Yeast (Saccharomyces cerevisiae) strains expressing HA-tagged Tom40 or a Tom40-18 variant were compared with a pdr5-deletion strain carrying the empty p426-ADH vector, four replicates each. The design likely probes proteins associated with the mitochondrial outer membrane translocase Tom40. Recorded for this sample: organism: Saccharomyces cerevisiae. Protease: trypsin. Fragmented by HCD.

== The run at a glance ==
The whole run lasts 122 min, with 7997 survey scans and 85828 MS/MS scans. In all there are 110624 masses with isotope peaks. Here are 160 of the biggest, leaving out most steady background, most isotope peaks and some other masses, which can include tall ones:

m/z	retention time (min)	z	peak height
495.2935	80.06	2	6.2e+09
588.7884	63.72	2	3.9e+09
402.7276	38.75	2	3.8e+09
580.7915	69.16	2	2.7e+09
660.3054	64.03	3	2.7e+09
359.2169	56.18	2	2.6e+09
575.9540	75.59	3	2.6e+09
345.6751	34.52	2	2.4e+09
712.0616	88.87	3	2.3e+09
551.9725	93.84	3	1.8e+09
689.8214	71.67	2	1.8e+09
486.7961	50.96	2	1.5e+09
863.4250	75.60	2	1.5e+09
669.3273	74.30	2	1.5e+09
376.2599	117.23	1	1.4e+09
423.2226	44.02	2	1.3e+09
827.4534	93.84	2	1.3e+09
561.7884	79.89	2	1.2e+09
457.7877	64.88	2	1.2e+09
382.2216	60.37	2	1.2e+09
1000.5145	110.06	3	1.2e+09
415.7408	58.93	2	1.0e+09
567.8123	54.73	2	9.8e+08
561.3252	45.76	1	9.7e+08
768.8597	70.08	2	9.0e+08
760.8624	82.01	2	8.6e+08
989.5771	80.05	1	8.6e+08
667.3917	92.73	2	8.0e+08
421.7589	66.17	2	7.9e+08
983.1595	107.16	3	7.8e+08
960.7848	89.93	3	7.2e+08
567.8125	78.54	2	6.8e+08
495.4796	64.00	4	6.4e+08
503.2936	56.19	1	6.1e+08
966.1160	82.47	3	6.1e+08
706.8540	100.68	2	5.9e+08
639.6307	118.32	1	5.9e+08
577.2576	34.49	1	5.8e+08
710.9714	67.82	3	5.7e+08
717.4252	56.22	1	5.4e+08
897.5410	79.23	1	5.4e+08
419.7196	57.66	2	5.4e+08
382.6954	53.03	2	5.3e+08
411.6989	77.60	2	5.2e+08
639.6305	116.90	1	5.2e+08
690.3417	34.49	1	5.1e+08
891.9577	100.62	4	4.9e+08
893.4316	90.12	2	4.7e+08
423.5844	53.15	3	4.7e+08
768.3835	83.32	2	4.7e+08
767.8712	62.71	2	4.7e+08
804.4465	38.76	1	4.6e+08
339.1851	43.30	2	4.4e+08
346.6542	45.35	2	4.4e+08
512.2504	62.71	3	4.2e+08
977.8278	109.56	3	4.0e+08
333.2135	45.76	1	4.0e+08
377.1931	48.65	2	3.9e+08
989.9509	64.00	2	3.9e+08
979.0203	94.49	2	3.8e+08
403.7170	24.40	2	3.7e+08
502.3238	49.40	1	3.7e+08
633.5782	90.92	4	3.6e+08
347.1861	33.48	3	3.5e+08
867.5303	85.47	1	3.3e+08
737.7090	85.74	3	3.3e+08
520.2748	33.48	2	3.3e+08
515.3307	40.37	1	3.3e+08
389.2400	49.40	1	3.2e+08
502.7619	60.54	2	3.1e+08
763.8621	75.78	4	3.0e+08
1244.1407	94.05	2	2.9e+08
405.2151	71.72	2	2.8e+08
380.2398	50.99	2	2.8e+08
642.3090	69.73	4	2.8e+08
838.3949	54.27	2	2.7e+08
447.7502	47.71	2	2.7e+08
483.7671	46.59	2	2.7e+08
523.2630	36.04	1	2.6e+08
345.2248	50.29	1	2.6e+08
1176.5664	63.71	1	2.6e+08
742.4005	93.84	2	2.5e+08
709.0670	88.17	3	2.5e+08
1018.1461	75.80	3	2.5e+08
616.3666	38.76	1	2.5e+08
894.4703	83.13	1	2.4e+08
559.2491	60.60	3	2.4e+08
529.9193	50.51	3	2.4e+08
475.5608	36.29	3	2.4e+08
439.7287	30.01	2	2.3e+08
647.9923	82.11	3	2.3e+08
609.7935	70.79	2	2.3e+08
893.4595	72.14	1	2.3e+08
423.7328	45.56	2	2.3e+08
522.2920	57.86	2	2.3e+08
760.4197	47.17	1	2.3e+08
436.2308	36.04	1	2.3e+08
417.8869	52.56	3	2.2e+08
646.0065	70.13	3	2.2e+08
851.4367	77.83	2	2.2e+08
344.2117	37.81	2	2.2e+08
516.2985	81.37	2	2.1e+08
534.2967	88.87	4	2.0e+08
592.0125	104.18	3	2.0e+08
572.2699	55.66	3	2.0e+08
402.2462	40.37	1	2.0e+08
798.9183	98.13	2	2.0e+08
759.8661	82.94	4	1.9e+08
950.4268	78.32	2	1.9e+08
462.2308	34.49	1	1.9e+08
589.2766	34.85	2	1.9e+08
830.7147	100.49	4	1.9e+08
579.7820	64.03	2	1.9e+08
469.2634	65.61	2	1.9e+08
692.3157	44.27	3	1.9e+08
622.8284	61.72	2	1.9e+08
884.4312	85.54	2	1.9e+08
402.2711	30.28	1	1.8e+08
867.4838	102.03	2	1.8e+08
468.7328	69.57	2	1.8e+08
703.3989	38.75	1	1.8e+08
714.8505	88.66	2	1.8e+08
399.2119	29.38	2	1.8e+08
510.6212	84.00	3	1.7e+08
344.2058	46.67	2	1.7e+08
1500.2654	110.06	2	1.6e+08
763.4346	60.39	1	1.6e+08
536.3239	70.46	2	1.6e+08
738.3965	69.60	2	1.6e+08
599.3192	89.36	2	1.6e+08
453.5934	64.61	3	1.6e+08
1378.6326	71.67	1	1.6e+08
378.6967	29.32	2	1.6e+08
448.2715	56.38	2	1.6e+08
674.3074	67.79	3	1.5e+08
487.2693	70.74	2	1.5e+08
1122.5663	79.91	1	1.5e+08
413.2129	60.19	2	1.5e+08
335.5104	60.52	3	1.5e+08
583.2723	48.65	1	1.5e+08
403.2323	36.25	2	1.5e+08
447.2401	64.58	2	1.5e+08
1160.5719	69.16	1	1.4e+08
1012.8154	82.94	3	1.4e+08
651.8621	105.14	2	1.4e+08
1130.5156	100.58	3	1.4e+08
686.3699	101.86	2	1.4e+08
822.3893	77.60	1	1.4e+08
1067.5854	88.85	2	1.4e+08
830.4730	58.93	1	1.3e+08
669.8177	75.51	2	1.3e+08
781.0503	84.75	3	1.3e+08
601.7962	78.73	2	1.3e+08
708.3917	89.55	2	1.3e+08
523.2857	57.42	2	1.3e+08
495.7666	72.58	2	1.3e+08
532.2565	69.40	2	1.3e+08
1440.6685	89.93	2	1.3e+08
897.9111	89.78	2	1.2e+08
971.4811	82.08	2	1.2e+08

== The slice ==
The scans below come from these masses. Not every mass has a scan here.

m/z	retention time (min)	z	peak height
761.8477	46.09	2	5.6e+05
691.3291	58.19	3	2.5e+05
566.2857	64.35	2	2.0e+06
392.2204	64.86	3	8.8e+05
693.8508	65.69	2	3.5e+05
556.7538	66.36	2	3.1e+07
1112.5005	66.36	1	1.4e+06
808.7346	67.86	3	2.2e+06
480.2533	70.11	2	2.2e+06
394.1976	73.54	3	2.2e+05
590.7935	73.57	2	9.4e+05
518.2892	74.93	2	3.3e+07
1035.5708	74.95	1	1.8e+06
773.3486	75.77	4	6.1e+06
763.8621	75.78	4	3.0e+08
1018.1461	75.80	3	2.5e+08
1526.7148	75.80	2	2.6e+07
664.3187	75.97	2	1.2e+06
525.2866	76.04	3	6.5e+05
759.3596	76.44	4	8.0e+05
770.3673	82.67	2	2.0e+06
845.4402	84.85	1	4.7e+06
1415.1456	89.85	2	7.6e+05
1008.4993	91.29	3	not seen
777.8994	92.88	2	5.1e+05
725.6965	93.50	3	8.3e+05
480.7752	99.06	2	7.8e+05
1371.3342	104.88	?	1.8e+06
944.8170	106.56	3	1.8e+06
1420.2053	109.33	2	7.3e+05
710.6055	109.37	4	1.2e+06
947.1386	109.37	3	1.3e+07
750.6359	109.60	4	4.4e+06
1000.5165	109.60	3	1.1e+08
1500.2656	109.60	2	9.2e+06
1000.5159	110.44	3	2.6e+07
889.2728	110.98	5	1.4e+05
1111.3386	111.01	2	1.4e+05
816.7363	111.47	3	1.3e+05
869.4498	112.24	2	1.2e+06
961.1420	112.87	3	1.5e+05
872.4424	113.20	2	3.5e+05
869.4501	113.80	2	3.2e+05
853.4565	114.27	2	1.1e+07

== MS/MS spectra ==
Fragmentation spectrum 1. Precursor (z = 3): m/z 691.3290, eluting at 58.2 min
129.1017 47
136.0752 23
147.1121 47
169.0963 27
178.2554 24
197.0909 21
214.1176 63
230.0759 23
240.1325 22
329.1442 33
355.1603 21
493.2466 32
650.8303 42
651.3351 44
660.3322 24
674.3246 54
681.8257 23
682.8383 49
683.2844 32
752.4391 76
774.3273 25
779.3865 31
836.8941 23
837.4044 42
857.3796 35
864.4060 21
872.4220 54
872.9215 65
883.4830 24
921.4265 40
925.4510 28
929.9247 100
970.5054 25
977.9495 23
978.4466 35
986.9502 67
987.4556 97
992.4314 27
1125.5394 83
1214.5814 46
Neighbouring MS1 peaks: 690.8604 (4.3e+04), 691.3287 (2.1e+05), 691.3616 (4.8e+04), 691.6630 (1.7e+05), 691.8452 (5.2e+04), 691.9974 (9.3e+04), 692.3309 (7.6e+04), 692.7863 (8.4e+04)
Likeliest peptide: VNDADNTKEDSMGANHILK
Chance of being right: 0.99
Matched peaks:
129.10: y1-18
147.11: y1
197.09: b2-17
214.12: b2
230.08: ND internal
329.14: b3
752.44: y7
779.39: y14(2+)
836.89: y15(2+)
872.42: y16(2+)
872.92: y16(2+) M+1
883.48: y8
921.43: y17-17(2+)
929.92: y17(2+)
970.51: y9
977.95: y18-18(2+)
978.45: y18-17(2+)
986.95: y18(2+)
987.46: y18(2+) M+1
1214.58: y11

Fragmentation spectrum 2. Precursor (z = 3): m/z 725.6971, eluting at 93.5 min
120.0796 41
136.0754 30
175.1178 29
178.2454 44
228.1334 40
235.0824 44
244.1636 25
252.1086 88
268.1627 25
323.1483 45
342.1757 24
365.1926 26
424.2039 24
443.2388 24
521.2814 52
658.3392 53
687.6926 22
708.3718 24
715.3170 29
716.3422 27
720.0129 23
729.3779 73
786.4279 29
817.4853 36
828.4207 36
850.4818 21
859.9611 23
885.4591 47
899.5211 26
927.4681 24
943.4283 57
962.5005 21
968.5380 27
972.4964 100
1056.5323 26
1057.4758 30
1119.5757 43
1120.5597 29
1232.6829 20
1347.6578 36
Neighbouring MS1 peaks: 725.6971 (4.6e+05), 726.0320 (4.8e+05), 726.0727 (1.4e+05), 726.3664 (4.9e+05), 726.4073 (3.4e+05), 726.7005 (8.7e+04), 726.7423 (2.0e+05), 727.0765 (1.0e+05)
Likeliest peptide: NHATYQLDLFSGVAHGFAAR
Chance of being right: 0.99
Matched peaks:
120.08: imm F
136.08: imm Y
175.12: y1
228.13: GVA internal
235.08: b2-17
252.11: b2
323.15: b3
365.19: y7(2+)
443.24: y9(2+)
521.28: y5
658.34: y6
715.32: b6
720.01: precursor-17(3+)
729.38: y7
885.46: y9
943.43: b8
962.50: y18(2+)
972.50: y10
1119.58: y11
1347.66: b12

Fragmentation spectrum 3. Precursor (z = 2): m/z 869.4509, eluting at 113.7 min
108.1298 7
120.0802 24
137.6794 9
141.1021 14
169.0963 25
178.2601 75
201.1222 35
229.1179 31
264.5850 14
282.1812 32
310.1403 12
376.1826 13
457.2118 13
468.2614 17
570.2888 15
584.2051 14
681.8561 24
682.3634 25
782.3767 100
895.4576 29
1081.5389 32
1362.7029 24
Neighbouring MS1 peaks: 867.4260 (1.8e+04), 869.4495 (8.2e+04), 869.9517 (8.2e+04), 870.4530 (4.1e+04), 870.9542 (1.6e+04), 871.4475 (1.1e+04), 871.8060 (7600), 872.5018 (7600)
Likeliest peptide: DLFPALWIPDLFM(diox)K
Chance of being right: 0.90
Matched peaks:
120.08: imm F
141.10: PA-28 internal
169.10: PA internal
201.12: a2
229.12: b2
282.18: PAL internal
310.14: y2
376.18: b3
457.21: y3
468.26: PALW internal
570.29: y4
681.86: y11(2+)
682.36: y11(2+) M+1
782.38: y6
895.46: y7
1081.54: y8
1362.70: y11

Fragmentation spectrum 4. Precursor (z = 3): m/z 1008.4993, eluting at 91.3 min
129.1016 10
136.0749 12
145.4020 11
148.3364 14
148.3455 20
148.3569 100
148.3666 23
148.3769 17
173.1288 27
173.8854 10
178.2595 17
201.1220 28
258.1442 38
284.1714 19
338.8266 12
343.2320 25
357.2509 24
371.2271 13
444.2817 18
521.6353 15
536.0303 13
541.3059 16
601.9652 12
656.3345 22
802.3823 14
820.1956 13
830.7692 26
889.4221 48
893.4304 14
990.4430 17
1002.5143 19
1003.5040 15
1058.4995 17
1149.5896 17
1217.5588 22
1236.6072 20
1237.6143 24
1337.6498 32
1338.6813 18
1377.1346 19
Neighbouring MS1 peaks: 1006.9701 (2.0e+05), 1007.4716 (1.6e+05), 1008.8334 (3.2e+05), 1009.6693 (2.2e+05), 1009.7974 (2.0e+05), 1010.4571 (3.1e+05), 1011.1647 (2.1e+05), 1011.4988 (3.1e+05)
Likeliest peptide: TVGLPGSSNTTNSIAASQTSFISENDSPLK
Chance of being right: 0.90
Matched peaks:
129.10: y1-18
173.13: a2
201.12: b2
258.14: b3
343.23: a4
357.25: y3
371.23: b4
444.28: y4
541.31: y5-18
656.33: y6-17
802.38: y7
889.42: y8
1002.51: y9
1149.59: y10
1236.61: y11
1237.61: y11 M+1
1337.65: y12

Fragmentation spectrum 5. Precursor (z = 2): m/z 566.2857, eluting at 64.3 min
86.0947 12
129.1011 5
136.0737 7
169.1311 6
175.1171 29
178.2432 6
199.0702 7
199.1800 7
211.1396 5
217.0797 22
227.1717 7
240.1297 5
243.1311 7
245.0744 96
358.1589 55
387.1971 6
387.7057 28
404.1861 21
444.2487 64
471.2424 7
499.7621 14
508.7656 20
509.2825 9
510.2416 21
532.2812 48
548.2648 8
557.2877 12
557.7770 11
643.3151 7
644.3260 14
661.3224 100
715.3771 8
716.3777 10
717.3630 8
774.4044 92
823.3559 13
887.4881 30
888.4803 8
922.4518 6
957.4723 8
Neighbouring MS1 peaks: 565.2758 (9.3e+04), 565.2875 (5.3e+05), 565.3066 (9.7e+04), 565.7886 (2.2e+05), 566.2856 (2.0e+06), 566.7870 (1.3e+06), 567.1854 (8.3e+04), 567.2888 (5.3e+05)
Likeliest peptide: DELLEKNDR
Chance of being right: 0.99
Matched peaks:
86.09: imm L/I
175.12: y1
199.18: LL-28 internal
217.08: a2
227.17: LL internal
243.13: EL internal
245.07: b2
358.16: b3
387.71: y6(2+)
404.19: y3
444.25: y7(2+)
471.24: b4
499.76: y8-18(2+)
508.77: y8(2+)
532.28: y4
643.32: y5-18
661.32: y5
774.40: y6
887.49: y7

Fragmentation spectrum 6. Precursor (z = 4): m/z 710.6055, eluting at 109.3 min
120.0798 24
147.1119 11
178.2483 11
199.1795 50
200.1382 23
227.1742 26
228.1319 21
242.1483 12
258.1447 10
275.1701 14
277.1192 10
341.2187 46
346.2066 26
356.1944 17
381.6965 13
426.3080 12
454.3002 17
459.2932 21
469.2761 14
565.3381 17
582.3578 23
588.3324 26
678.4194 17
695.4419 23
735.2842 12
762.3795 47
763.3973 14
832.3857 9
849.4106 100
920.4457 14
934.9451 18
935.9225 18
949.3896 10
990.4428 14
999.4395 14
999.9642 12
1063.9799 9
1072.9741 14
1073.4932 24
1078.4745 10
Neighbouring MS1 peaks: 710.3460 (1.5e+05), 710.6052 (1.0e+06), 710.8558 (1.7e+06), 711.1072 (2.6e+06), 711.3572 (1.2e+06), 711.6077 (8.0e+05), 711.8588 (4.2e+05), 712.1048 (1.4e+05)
Likeliest peptide: LLNIQIFETIYHASM[+15.9949]EASC[+71.0371]ELAQK
Chance of being right: 0.90
Matched peaks:
120.08: imm F
147.11: y1
199.18: a2
200.14: LN-28 internal
227.17: b2
228.13: LN internal
242.15: IQ internal
258.14: y2-17
275.17: y2
277.12: FE internal
341.22: b3
346.21: y3
381.70: y6(2+)
426.31: a4
454.30: b4
459.29: y4
469.28: LNIQ internal
582.36: b5
588.33: y5
678.42: b6-17
695.44: b6
762.38: y6
832.39: y7-17
849.41: y7
920.45: y8
990.44: y17-18(2+)
999.44: y17(2+)
1063.98: y18-18(2+)
1072.97: y18(2+)

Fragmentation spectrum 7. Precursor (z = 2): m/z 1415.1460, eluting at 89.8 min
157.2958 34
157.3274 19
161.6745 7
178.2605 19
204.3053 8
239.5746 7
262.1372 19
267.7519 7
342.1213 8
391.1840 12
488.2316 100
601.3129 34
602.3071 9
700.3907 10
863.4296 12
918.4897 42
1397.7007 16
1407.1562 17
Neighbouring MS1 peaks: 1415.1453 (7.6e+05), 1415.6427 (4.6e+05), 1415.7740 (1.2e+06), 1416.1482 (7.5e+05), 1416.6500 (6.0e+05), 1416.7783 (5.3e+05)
Likeliest peptide: DKEFSDDLDDDDSKDIIYVLPEDK
Chance of being right: 0.60
Matched peaks:
262.14: y2
391.18: y3
488.23: y4
601.31: y5
700.39: y6
863.43: y7

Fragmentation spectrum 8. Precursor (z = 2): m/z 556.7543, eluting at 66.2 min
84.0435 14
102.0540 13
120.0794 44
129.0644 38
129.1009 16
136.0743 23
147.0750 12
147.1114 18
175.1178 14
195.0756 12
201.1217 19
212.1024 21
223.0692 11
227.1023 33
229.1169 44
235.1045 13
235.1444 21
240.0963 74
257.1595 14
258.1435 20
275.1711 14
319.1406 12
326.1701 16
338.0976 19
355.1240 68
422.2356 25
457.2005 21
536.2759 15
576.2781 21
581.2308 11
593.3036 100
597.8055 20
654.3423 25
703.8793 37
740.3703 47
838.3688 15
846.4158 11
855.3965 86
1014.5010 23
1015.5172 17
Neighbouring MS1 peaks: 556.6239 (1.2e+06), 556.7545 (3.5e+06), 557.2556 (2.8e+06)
Likeliest peptide: EQDFGNFQK
Chance of being right: 0.99
Matched peaks:
84.04: imm E-18
102.05: a1
120.08: imm F
129.10: y1-18
147.11: y1
240.10: b2-18
257.16: y2-18
258.14: y2-17
275.17: y2
319.14: FGN internal
355.12: b3-18
422.24: y3
536.28: y4
576.28: y5-17
593.30: y5
740.37: y6
838.37: y7-17
855.40: y7

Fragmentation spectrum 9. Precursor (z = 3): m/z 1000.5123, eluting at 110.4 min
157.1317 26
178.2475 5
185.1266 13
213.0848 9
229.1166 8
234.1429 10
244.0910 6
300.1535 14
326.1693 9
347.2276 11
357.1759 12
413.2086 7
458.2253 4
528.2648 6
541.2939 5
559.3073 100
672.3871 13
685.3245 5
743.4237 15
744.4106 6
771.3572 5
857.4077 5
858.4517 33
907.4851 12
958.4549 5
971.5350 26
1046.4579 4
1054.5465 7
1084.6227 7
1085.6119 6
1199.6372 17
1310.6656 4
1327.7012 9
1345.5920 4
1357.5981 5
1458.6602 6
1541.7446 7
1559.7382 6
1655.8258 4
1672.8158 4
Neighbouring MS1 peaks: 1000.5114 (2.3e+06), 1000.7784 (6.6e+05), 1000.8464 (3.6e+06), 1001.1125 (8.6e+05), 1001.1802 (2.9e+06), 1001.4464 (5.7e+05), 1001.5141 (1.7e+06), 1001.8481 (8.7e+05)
Likeliest peptide: AIDSSQTAGYHVDLTIQDLLDAIPDISK
Chance of being right: 0.99
Matched peaks:
157.13: a2
185.13: b2
213.08: PD internal
229.12: ID internal
234.14: y2
244.09: QD internal
300.15: b3
326.17: IPD internal
347.23: y3
357.18: IQD internal
458.23: TIQD internal
541.29: y5-18
559.31: y5
672.39: y6
743.42: y7
771.36: b15-18(2+)
858.45: y8
958.45: b18(2+)
971.54: y9
1084.62: y10
1199.64: y11
1310.67: y12-17
1327.70: y12
1345.59: b13
1458.66: b14
1559.74: b15
1672.82: b16

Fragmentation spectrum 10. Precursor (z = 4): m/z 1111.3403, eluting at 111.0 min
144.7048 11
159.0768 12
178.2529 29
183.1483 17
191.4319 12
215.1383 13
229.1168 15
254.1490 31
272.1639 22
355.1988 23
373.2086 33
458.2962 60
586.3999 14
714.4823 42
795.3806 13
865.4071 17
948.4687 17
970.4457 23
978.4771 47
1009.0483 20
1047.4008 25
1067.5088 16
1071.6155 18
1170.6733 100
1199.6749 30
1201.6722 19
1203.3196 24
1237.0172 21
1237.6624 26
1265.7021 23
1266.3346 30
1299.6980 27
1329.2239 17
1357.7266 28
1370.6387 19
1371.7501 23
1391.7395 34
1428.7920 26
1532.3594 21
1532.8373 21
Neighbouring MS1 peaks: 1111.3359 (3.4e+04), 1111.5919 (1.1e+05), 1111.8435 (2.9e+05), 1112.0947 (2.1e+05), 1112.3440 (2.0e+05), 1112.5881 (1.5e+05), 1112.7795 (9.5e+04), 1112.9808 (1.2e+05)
Likeliest peptide: ASLTC[+71.0371]TSTTEAEIHAISESVPLLNNLSYLIQELDKKPITK
Chance of being right: 0.90
Matched peaks:
159.08: b2
254.15: b3-18
272.16: b3
355.20: b4-18
373.21: b4
458.30: y4
586.40: y5
714.48: y6
1170.67: y20(2+)
1265.70: y34(3+)
1371.75: y24(2+)
1532.36: y27(2+)

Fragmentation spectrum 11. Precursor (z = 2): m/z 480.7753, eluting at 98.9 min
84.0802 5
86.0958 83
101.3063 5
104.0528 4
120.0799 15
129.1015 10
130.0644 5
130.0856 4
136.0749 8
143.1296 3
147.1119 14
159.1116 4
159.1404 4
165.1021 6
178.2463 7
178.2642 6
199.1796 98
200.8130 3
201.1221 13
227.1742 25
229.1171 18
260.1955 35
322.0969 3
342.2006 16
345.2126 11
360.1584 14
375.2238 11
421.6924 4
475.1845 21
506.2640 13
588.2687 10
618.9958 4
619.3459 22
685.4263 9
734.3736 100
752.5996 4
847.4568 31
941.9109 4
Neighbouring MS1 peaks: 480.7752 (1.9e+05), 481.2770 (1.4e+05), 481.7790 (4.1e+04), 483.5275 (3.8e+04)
Likeliest peptide: LLDLMDLK
Chance of being right: 0.99
Matched peaks:
84.08: imm K-17
86.10: imm L/I
104.05: imm M
129.10: y1-18
130.09: y1-17
147.11: y1
199.18: a2
201.12: LD-28 internal
227.17: b2
229.12: LD internal
260.20: y2
342.20: b3
360.16: DLM internal
375.22: y3
475.18: DLMD internal
506.26: y4
619.35: y5
734.37: y6
847.46: y7

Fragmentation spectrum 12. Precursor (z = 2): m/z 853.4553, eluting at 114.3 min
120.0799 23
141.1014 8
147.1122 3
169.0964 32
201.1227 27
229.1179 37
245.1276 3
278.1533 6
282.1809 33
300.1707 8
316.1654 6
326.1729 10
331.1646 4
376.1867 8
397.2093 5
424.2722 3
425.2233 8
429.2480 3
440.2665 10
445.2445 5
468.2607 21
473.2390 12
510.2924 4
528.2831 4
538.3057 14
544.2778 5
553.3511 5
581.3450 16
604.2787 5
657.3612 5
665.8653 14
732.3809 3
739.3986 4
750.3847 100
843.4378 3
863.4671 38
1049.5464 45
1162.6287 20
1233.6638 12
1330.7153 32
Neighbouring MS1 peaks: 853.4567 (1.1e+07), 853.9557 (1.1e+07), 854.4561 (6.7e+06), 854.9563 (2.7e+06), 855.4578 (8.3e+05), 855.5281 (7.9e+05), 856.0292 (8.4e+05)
Compared with scan 3, the neutral mass is about 31.99 Da lighter. Shared peaks include that scan's b2 and b3. Shifted by that mass: that scan's y2 to 278.15, y3 to 425.22, y4 to 538.31, y6 to 750.38, y7 to 863.47.
Likeliest peptide: DLFPALWIPDLFMK
Chance of being right: 0.99
Matched peaks:
120.08: imm F
141.10: PA-28 internal
147.11: y1
169.10: PA internal
201.12: a2
229.12: b2
245.13: FP internal
278.15: y2
282.18: PAL internal
300.17: LW internal
316.17: FPA internal
326.17: IPD internal
376.19: b3
425.22: y3
429.25: LFPA internal
445.24: a4
468.26: PALW internal
473.24: b4
538.31: y4
544.28: b5
581.35: PALWI internal
604.28: PDLFM internal
657.36: b6
665.87: y11(2+)
732.38: y6-18
739.40: y12(2+)
750.38: y6
843.44: b7
863.47: y7
1049.55: y8
1162.63: y9
1233.66: y10
1330.72: y11

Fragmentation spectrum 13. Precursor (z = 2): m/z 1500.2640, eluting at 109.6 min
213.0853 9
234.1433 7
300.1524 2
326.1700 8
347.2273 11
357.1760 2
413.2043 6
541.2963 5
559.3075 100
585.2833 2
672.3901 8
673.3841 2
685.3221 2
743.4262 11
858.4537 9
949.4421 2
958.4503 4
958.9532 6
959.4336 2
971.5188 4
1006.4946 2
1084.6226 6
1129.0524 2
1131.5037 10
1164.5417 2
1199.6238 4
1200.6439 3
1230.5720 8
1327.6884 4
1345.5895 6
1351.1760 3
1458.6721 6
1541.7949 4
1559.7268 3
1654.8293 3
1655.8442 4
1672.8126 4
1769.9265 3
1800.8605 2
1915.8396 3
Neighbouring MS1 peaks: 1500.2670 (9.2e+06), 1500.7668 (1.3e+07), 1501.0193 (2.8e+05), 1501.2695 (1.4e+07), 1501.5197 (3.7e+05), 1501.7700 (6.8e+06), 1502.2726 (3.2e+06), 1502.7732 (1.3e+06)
Same neutral mass as scan 9, at another charge. Shared peaks include that scan's y2, y3, y5, y6, y7, y8, y10 and y12.
Likeliest peptide: AIDSSQTAGYHVDLTIQDLLDAIPDISK
Chance of being right: 0.99
Matched peaks:
213.09: PD internal
234.14: y2
300.15: b3
326.17: IPD internal
347.23: y3
357.18: IQD internal
413.20: PDIS internal
541.30: y5-18
559.31: y5
672.39: y6
685.32: b7-18
743.43: y7
858.45: y8
949.44: b18-18(2+)
958.45: b18(2+)
958.95: b18(2+) M+1
1084.62: y10
1129.05: b21(2+)
1131.50: b11
1199.62: y22(2+)
1230.57: b12
1327.69: y12
1345.59: b13
1458.67: b14
1559.73: b15
1672.81: b16
1769.93: y16
1800.86: b17

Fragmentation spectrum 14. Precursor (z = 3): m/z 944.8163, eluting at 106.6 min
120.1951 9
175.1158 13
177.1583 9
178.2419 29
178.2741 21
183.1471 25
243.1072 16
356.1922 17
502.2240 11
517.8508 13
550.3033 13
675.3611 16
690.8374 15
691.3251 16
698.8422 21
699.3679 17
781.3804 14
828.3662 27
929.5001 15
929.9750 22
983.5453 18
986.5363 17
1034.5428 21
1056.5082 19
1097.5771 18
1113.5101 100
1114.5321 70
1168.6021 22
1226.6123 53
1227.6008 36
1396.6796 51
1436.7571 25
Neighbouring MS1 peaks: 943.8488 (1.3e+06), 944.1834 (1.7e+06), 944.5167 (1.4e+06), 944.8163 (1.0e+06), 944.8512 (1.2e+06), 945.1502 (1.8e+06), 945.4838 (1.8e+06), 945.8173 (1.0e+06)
Likeliest peptide: VIFHPEFLNANNPILGLDYDEFVR
Chance of being right: 0.90
Matched peaks:
175.12: y1
550.30: y4
698.84: b12(2+)
983.55: b8
1056.51: y8
1097.58: b9
1113.51: y9
1168.60: b10
1226.61: y10
1396.68: b12
1436.76: y12

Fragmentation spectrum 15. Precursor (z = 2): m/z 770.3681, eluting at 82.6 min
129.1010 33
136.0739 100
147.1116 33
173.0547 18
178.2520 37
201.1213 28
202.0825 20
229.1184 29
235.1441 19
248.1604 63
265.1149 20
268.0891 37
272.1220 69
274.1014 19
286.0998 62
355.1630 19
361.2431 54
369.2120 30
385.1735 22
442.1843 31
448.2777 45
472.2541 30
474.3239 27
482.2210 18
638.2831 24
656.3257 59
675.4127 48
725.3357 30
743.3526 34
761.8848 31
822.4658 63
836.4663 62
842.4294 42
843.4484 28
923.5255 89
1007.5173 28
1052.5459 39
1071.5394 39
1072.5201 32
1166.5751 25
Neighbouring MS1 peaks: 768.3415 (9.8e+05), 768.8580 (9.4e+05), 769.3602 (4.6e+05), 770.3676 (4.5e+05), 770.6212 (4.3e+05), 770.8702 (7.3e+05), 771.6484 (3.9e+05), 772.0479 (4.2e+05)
Likeliest peptide: GDNSNETFSNILTK
Chance of being right: 0.99
Matched peaks:
129.10: y1-18
147.11: y1
173.05: b2
248.16: y2
361.24: y3
474.32: y4
675.41: y6
822.47: y7
923.53: y8
1052.55: y9

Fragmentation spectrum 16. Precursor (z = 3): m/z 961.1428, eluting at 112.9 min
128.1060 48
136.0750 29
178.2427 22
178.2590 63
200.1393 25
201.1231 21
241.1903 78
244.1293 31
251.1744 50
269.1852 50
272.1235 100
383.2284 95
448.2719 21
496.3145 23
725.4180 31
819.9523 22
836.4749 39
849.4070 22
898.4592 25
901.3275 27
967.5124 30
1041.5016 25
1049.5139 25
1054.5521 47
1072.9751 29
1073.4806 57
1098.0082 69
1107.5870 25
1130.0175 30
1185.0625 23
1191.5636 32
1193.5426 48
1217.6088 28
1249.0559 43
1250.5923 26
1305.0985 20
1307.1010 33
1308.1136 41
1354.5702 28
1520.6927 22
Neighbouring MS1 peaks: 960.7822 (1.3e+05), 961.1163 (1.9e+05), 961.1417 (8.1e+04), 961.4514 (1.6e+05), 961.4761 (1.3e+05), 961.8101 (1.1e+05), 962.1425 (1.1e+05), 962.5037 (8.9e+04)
Likeliest peptide: [+42.0106]-LLNIQIFETIYHASM[+15.9949]EASC[+71.0371]ELAQK
Chance of being right: 0.35
Matched peaks:
128.11: a1
136.08: imm Y
241.19: a2
251.17: b2-18
269.19: b2
383.23: b3
496.31: b4
849.41: y7
1049.51: y9
1072.98: y18(2+)
1073.48: y18(2+) M+1
1185.06: y20-17(2+)
1193.54: y20(2+)
1307.10: y22(2+)
1354.57: y12

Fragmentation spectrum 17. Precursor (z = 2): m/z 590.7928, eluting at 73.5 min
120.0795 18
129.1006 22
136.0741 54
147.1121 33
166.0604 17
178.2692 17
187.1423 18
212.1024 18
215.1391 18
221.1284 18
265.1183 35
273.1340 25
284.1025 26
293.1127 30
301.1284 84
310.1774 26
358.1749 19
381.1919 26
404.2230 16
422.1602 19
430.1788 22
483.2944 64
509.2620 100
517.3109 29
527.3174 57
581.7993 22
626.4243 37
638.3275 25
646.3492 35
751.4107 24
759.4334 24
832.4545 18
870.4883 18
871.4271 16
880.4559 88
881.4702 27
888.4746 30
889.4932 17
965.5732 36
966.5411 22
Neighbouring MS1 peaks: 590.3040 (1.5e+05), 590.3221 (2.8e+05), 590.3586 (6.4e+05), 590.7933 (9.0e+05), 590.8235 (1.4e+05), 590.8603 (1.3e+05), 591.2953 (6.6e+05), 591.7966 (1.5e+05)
Likeliest peptide: YHEIWAAYK
Chance of being right: 0.99
Matched peaks:
129.10: y1-18
136.07: imm Y
147.11: y1
273.13: a2
301.13: b2
310.18: y2
430.18: b3
509.26: y8(2+)
581.80: precursor-18(2+)
638.33: y5
751.41: y6
871.43: b7
880.46: y7

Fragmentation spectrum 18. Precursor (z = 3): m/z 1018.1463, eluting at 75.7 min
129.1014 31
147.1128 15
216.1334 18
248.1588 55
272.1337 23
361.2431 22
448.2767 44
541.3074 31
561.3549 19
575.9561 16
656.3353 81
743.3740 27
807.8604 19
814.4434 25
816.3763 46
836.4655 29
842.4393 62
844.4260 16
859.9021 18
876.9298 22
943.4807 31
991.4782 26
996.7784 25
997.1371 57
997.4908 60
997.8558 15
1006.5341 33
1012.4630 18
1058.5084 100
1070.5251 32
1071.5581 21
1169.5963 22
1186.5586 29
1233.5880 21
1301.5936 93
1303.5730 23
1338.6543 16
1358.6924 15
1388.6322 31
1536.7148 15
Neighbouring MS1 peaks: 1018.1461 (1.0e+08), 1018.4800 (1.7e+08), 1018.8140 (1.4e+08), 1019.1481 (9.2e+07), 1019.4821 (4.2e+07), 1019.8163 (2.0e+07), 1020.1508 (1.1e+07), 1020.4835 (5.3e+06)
Likeliest peptide: RDGVLDSVTDQDSKDSTYSM(ox)SSTLSLTK
Chance of being right: 0.99
Matched peaks:
129.10: y1-18
147.11: y1
216.13: SK internal
248.16: y2
272.13: b2
361.24: y3
448.28: y4
541.31: b5
561.35: y5
656.34: b6
743.37: b7
807.86: b15-17(2+)
814.44: a8
816.38: b15(2+)
836.47: y8
842.44: b8
859.90: b16(2+)
943.48: b9
1006.53: y10-64
1012.46: precursor-17(3+)
1058.51: b10
1070.53: y10
1169.60: y11-64
1186.56: b11
1233.59: y11
1301.59: b12
1388.63: b13
1536.71: y14

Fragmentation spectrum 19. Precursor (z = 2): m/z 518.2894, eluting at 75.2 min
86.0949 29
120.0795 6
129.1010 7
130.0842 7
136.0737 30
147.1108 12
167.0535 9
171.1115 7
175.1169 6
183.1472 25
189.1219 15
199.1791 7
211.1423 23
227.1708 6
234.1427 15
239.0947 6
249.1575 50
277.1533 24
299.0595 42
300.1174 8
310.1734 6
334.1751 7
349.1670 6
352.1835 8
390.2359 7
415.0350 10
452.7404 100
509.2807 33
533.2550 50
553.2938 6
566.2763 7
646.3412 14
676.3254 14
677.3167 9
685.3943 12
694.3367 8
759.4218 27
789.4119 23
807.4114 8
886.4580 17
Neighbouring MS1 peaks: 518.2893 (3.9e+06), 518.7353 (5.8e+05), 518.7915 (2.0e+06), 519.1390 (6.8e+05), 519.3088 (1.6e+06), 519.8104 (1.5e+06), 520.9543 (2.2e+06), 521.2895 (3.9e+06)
Likeliest peptide: YIILPSN(deam)SK
Chance of being right: 0.98
Matched peaks:
86.09: imm L/I
129.10: y1-18
130.08: y1-17
136.07: imm Y
147.11: y1
183.15: LP-28 internal
211.14: LP internal
234.14: y2
249.16: a2
277.15: b2
300.12: PSN(deam) internal
349.17: y3
390.24: b3
509.28: precursor-18(2+)
533.26: y5
646.34: y6
759.42: y7

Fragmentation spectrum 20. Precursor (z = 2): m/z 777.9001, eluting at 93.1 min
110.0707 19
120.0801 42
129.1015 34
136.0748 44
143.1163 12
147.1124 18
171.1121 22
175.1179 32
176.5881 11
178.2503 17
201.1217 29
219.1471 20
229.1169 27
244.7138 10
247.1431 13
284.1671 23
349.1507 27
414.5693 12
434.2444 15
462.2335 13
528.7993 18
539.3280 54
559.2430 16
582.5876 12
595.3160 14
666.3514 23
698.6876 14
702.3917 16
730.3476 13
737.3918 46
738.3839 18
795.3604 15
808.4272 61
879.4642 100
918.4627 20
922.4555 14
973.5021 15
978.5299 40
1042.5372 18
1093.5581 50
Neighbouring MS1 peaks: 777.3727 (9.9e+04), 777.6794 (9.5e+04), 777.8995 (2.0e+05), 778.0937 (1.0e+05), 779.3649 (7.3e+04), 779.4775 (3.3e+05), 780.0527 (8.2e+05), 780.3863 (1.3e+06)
Likeliest peptide: IGSGFDVAAAAYGSIR
Chance of being right: 0.99
Matched peaks:
120.08: imm F
136.07: imm Y
143.12: a2
171.11: b2
175.12: y1
201.12: SI internal
349.15: GSGF internal
462.23: b5
559.24: b6-18
595.32: y5
666.35: y6
737.39: y7
808.43: y8
879.46: y9
978.53: y10
1093.56: y11

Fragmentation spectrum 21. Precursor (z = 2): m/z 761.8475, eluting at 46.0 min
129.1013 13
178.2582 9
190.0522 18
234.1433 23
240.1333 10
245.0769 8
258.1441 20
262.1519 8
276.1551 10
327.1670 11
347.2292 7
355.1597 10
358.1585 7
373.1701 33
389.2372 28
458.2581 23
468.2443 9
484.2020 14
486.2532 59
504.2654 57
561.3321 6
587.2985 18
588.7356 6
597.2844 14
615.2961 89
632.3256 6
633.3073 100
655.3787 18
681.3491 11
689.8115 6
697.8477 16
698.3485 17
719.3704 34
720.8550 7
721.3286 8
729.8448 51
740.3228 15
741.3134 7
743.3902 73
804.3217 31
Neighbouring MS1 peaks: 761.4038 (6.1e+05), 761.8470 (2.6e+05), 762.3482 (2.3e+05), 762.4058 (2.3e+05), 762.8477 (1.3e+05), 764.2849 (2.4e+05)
Likeliest peptide: (ac)-M(ox)EQNKDPQM(ox)ISK
Chance of being right: 0.90
Matched peaks:
129.10: y1-18
190.05: b1
234.14: y2
347.23: y3
588.74: b9(2+)
655.38: y6-64
719.37: y6
729.84: precursor-64(2+)
740.32: b6-64
804.32: b6

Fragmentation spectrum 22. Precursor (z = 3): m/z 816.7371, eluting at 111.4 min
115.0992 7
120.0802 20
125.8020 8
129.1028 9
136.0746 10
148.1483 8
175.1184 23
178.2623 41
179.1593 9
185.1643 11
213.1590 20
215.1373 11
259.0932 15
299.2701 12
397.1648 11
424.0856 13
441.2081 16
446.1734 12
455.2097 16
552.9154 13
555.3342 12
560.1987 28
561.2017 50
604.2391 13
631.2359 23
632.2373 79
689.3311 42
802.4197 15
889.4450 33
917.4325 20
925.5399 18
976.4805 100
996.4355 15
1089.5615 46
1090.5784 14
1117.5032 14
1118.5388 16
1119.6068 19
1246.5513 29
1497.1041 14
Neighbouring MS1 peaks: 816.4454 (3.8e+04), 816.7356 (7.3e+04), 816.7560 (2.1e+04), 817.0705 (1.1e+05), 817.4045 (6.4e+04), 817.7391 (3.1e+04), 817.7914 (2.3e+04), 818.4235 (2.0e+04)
Likeliest peptide: FPEEVESVAEELISSLTFEHR
Chance of being right: 0.90
Matched peaks:
120.08: imm F
175.12: y1
455.21: PEEV internal
689.33: y5
802.42: y6
889.45: y7
917.43: b8
976.48: y8
1089.56: y9
1117.50: b10
1246.55: b11

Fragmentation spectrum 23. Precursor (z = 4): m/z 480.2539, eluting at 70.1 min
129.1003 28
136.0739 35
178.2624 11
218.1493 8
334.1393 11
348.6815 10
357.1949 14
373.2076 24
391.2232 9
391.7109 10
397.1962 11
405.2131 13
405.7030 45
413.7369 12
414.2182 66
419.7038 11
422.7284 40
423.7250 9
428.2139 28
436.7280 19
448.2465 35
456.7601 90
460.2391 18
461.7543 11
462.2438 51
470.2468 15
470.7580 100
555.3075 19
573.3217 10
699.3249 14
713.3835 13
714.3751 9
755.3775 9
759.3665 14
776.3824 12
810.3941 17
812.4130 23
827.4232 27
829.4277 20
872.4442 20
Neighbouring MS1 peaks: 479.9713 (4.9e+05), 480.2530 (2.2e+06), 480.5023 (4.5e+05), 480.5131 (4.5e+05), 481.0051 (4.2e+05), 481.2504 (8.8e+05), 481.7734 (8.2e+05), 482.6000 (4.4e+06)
Likeliest peptide: none found

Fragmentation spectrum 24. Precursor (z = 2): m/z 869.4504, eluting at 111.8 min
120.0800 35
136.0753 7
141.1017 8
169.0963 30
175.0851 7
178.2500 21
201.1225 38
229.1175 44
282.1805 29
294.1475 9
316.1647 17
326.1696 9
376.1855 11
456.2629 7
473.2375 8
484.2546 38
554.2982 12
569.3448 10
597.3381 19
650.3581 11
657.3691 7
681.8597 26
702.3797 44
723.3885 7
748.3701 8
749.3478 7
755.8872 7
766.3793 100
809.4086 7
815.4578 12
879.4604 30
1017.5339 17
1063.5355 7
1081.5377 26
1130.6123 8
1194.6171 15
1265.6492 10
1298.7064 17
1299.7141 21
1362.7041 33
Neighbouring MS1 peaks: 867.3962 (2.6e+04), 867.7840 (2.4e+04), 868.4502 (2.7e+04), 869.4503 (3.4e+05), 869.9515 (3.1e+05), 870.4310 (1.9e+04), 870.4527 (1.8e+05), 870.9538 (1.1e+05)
Against scan 12, the neutral mass is about 31.99 Da heavier. Shared peaks include scan 12's b2, b3 and b4. Shifted by that mass, divided by the ion's charge: scan 12's y8 to 1081.54, y9 to 1194.62, y10 to 1265.65, y11 to 1362.70, y11(2+) to 681.86.
Likeliest peptide: DLFPALW(ox)IPDLFM(ox)K
Chance of being right: 0.90
Matched peaks:
120.08: imm F
141.10: PA-28 internal
169.10: PA internal
201.12: a2
229.12: b2
282.18: PAL internal
294.15: y2
316.16: LW(ox) internal
326.17: IPD internal
376.19: b3
473.24: b4
484.25: PALW(ox) internal
554.30: y4
597.34: PALW(ox)I internal
681.86: y11(2+)
702.38: y6-64
748.37: y6-18
749.35: y6-17
766.38: y6
815.46: y7-64
879.46: y7
1017.53: y8-64
1081.54: y8
1194.62: y9
1265.65: y10
1298.71: y11-64
1299.71: y11-64 M+1
1362.70: y11

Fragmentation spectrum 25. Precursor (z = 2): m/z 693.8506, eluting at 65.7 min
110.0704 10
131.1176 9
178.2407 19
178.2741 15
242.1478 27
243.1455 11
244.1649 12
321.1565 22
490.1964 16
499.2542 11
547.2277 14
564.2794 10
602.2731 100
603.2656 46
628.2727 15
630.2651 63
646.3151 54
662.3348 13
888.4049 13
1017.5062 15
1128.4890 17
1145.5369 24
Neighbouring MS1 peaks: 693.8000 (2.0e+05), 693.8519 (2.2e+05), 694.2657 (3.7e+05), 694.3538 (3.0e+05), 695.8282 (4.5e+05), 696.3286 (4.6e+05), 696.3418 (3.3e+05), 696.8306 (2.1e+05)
Likeliest peptide: LQQELEPEVC[+71.0371]K
Chance of being right: 0.90
Matched peaks:
242.15: b2
321.16: y2
499.25: b4
564.28: y9-18(2+)
646.32: y5
1017.51: y8
1145.54: y9

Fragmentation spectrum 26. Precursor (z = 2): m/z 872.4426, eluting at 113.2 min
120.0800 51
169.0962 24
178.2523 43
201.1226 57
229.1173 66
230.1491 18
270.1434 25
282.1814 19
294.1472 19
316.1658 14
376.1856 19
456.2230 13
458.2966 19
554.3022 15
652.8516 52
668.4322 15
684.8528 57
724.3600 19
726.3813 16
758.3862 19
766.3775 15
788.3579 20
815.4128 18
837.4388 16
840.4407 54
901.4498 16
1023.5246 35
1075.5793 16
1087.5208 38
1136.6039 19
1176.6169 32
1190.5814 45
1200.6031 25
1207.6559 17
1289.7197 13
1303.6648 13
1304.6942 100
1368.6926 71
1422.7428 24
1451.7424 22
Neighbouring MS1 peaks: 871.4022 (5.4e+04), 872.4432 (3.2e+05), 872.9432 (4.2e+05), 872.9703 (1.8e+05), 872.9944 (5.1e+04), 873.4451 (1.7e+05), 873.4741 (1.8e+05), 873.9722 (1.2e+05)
Relative to scan 24, the neutral mass is about 5.98 Da heavier. Recurring here: scan 24's b2, b3, y2 and y4. Shifted by that mass, divided by the ion's charge: scan 24's y8 to 1087.52, y9 to 1200.60, y11 to 1368.69, y11(2+) to 684.85.
Likeliest peptide: DLFPALWIPDLFM(ox)K plus a sodium ion in place of a proton (+21.982 Da), site not determined
Chance of being right: 0.90
Matched peaks:
120.08: imm F
169.10: PA internal
201.12: a2
229.12: b2
230.15: y2-64
282.18: PAL internal
294.15: y2
316.17: FPA internal
376.19: b3
554.30: y4
652.85: y11-64(2+)
684.85: y11(2+)
724.36: y6-64
726.38: y12-64(2+)
758.39: y12(2+)
788.36: y6
840.44: precursor-64(2+)
901.45: y7
1023.52: y8-64
1087.52: y8
1136.60: y9-64
1190.58: b10
1200.60: y9
1303.66: b11
1304.69: y11-64
1368.69: y11

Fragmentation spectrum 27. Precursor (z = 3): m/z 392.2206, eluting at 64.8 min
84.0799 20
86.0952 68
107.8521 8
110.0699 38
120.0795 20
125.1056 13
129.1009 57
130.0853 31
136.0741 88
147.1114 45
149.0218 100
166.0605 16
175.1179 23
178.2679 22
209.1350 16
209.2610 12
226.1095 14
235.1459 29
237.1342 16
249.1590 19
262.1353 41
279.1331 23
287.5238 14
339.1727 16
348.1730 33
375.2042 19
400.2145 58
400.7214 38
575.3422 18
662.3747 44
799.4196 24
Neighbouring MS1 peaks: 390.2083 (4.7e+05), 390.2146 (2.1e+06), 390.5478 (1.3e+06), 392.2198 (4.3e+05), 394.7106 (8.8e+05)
Likeliest peptide: LYVHSSIIDK
Chance of being right: 0.99
Matched peaks:
84.08: imm K-17
86.10: imm L/I
110.07: imm H
129.10: y1-18
130.09: y1-17
136.07: imm Y
147.11: y1
237.13: VH internal
249.16: a2
262.14: y2
400.21: y7(2+)
400.72: b7(2+)
575.34: y5
662.37: y6
799.42: y7

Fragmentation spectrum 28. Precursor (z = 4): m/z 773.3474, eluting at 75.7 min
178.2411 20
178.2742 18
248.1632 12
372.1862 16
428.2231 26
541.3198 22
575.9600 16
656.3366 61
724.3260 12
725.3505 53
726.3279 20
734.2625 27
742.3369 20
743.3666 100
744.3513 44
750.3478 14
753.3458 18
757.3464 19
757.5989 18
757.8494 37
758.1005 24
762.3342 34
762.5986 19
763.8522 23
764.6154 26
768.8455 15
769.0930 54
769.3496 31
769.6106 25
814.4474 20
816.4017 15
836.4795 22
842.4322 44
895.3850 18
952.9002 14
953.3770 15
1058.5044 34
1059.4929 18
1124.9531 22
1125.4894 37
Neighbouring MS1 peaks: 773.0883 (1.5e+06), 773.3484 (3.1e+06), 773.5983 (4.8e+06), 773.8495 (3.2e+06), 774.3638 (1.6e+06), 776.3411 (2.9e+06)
Likeliest peptide: RDGVLDSVTDQDSKDSTYSM(ox)SSTLSLTK plus a calcium ion in place of two protons (+37.947 Da), site not determined
Chance of being right: 0.40
Matched peaks:
248.16: y2
372.19: b7(2+)
428.22: b4
541.32: b5
656.34: b6
725.35: b7-18
726.33: b7-17
743.37: b7
750.35: b14-17(2+)
757.35: precursor-64(4+)
757.60: precursor-64(4+) M+1
757.85: precursor-64(4+) M+2
758.10: precursor-64(4+) M+3
768.85: precursor-18(4+)
769.09: precursor-17(4+)
769.35: precursor-17(4+) M+1
836.48: y8
842.43: b8
895.39: y16(2+)
952.90: y17(2+)
1058.50: b10
1124.95: y20(2+)

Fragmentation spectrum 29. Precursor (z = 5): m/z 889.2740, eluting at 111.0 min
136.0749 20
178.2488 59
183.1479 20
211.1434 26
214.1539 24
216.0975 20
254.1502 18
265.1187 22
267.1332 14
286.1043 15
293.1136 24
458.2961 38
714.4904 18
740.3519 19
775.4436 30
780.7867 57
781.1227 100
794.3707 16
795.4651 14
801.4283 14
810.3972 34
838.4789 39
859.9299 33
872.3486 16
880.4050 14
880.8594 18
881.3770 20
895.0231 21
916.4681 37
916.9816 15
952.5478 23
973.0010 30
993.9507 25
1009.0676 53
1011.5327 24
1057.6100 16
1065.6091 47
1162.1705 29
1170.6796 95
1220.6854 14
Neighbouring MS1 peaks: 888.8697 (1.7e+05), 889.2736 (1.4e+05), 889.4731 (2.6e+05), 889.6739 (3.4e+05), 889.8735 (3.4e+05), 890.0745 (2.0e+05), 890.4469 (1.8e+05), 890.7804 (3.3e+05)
Same neutral mass as scan 10, in a different charge state and at about the same time. Shared peaks include that scan's y4, y6 and y20(2+).
Likeliest peptide: ASLTC[+71.0371]TSTTEAEIHAISESVPLLNNLSYLIQELDKKPITK
Chance of being right: 0.60
Matched peaks:
136.07: imm Y
183.15: PL-28 internal
211.14: PL internal
254.15: b3-18
458.30: y4
714.49: y6
780.79: y20(3+)
781.12: y20(3+) M+1
794.37: b15(2+)
838.48: y14(2+)
895.02: y15(2+)
952.55: y25(3+)
1009.07: y17(2+)
1065.61: y18(2+)
1162.17: y20-17(2+)
1170.68: y20(2+)

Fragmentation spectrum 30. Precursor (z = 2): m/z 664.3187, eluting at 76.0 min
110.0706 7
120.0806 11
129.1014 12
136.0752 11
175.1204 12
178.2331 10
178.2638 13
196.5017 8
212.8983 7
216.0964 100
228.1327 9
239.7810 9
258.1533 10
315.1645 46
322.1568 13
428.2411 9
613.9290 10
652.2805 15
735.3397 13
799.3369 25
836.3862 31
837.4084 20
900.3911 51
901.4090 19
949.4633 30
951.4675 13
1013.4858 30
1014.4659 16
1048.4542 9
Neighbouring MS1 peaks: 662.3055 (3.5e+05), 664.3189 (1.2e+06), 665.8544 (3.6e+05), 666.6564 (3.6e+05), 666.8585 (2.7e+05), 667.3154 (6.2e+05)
Likeliest peptide: TNVLTFNTDM(ox)R
Chance of being right: 0.99
Matched peaks:
120.08: imm F
175.12: y1
216.10: b2
315.16: b3
322.16: y2
652.28: y5
799.34: y6
900.39: y7
1013.49: y8

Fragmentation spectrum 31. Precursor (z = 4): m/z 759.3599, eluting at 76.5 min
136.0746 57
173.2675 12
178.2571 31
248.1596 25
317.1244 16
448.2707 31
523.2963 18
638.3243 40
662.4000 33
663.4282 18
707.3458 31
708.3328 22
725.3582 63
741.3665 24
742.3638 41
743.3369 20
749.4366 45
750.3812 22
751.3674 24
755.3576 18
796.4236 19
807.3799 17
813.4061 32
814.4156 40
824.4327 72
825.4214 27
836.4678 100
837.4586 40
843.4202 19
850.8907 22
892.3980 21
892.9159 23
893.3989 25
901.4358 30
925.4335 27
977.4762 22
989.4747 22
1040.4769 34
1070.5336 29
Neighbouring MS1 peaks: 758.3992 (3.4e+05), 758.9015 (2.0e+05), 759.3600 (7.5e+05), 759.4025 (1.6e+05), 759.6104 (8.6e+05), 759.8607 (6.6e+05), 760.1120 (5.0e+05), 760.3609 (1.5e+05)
Likeliest peptide: RD(-h2o)GVLDSVTDQDSKDSTYSM(ox)SSTLSLTK
Chance of being right: 0.35
Matched peaks:
136.07: imm Y
248.16: y2
448.27: y4
523.30: b5
638.32: b6
662.40: y6
707.35: b7-18
708.33: b7-17
725.36: b7
749.44: y7
796.42: a8
807.38: b15(2+)
824.43: b8
836.47: y8
850.89: b16(2+)
892.40: b17-18(2+)
892.92: b17-17(2+)
925.43: y17-17(2+)
1070.53: y10

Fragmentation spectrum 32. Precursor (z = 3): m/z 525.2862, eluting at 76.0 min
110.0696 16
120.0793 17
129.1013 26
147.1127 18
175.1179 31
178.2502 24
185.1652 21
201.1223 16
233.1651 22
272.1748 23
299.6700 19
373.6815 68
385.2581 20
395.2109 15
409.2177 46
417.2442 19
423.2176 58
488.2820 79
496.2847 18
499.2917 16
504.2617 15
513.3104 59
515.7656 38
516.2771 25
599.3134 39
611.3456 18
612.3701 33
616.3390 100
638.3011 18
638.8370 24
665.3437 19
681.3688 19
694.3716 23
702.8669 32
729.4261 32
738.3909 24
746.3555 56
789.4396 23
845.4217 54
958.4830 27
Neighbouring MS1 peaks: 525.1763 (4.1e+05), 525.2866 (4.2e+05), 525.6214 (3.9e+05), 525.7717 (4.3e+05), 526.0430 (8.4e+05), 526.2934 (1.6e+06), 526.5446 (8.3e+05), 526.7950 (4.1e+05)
Likeliest peptide: SGLHHVDVLQAIER
Chance of being right: 0.99
Matched peaks:
110.07: imm H
175.12: y1
299.67: y5-18(2+)
373.68: b7(2+)
417.24: y3
423.22: b8(2+)
488.28: y4
599.31: y5-17
616.34: y5
729.43: y6
746.36: b7
845.42: b8

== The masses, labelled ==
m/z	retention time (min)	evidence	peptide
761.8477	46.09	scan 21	(ac)-M(ox)EQNKDPQM(ox)ISK
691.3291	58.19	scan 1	VNDADNTKEDSMGANHILK
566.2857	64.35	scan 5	DELLEKNDR
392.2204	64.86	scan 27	LYVHSSIIDK
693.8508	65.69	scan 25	LQQELEPEVC[+71.0371]K
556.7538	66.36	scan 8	EQDFGNFQK
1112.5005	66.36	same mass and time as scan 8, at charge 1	EQDFGNFQK
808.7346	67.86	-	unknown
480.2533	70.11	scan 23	unknown
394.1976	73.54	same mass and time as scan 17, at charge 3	YHEIWAAYK
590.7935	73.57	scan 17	YHEIWAAYK
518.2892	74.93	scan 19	YIILPSN(deam)SK
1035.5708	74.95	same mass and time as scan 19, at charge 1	YIILPSN(deam)SK
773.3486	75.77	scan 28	RDGVLDSVTDQDSKDSTYSM(ox)SSTLSLTK with a calcium ion in place of two protons (+37.947 Da) (unlocalised) (only a guess)
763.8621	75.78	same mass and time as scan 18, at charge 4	RDGVLDSVTDQDSKDSTYSM(ox)SSTLSLTK
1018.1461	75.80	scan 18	RDGVLDSVTDQDSKDSTYSM(ox)SSTLSLTK
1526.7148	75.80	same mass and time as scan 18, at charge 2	RDGVLDSVTDQDSKDSTYSM(ox)SSTLSLTK
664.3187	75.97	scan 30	TNVLTFNTDM(ox)R
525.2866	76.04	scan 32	SGLHHVDVLQAIER
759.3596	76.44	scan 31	RD(-h2o)GVLDSVTDQDSKDSTYSM(ox)SSTLSLTK (only a guess)
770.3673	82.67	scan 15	GDNSNETFSNILTK
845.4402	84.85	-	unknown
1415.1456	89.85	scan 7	DKEFSDDLDDDDSKDIIYVLPEDK (uncertain)
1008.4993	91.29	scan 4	TVGLPGSSNTTNSIAASQTSFISENDSPLK
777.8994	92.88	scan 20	IGSGFDVAAAAYGSIR
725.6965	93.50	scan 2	NHATYQLDLFSGVAHGFAAR
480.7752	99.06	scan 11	LLDLMDLK
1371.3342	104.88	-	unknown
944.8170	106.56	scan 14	VIFHPEFLNANNPILGLDYDEFVR
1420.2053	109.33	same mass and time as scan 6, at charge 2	LLNIQIFETIYHASM[+15.9949]EASC[+71.0371]ELAQK
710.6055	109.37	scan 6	LLNIQIFETIYHASM[+15.9949]EASC[+71.0371]ELAQK
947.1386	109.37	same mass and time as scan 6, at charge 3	LLNIQIFETIYHASM[+15.9949]EASC[+71.0371]ELAQK
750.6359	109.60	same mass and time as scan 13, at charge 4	AIDSSQTAGYHVDLTIQDLLDAIPDISK
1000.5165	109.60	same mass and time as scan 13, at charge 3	AIDSSQTAGYHVDLTIQDLLDAIPDISK
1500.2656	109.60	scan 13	AIDSSQTAGYHVDLTIQDLLDAIPDISK
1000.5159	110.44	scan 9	AIDSSQTAGYHVDLTIQDLLDAIPDISK
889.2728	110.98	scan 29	ASLTC[+71.0371]TSTTEAEIHAISESVPLLNNLSYLIQELDKKPITK (uncertain)
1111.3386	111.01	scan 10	ASLTC[+71.0371]TSTTEAEIHAISESVPLLNNLSYLIQELDKKPITK
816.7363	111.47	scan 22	FPEEVESVAEELISSLTFEHR
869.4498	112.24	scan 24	DLFPALW(ox)IPDLFM(ox)K
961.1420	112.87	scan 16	[+42.0106]-LLNIQIFETIYHASM[+15.9949]EASC[+71.0371]ELAQK (only a guess)
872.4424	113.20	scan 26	DLFPALWIPDLFM(ox)K plus a sodium ion in place of a proton (+21.982 Da), site not determined
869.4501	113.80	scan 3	DLFPALWIPDLFM(diox)K
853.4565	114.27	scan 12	DLFPALWIPDLFMK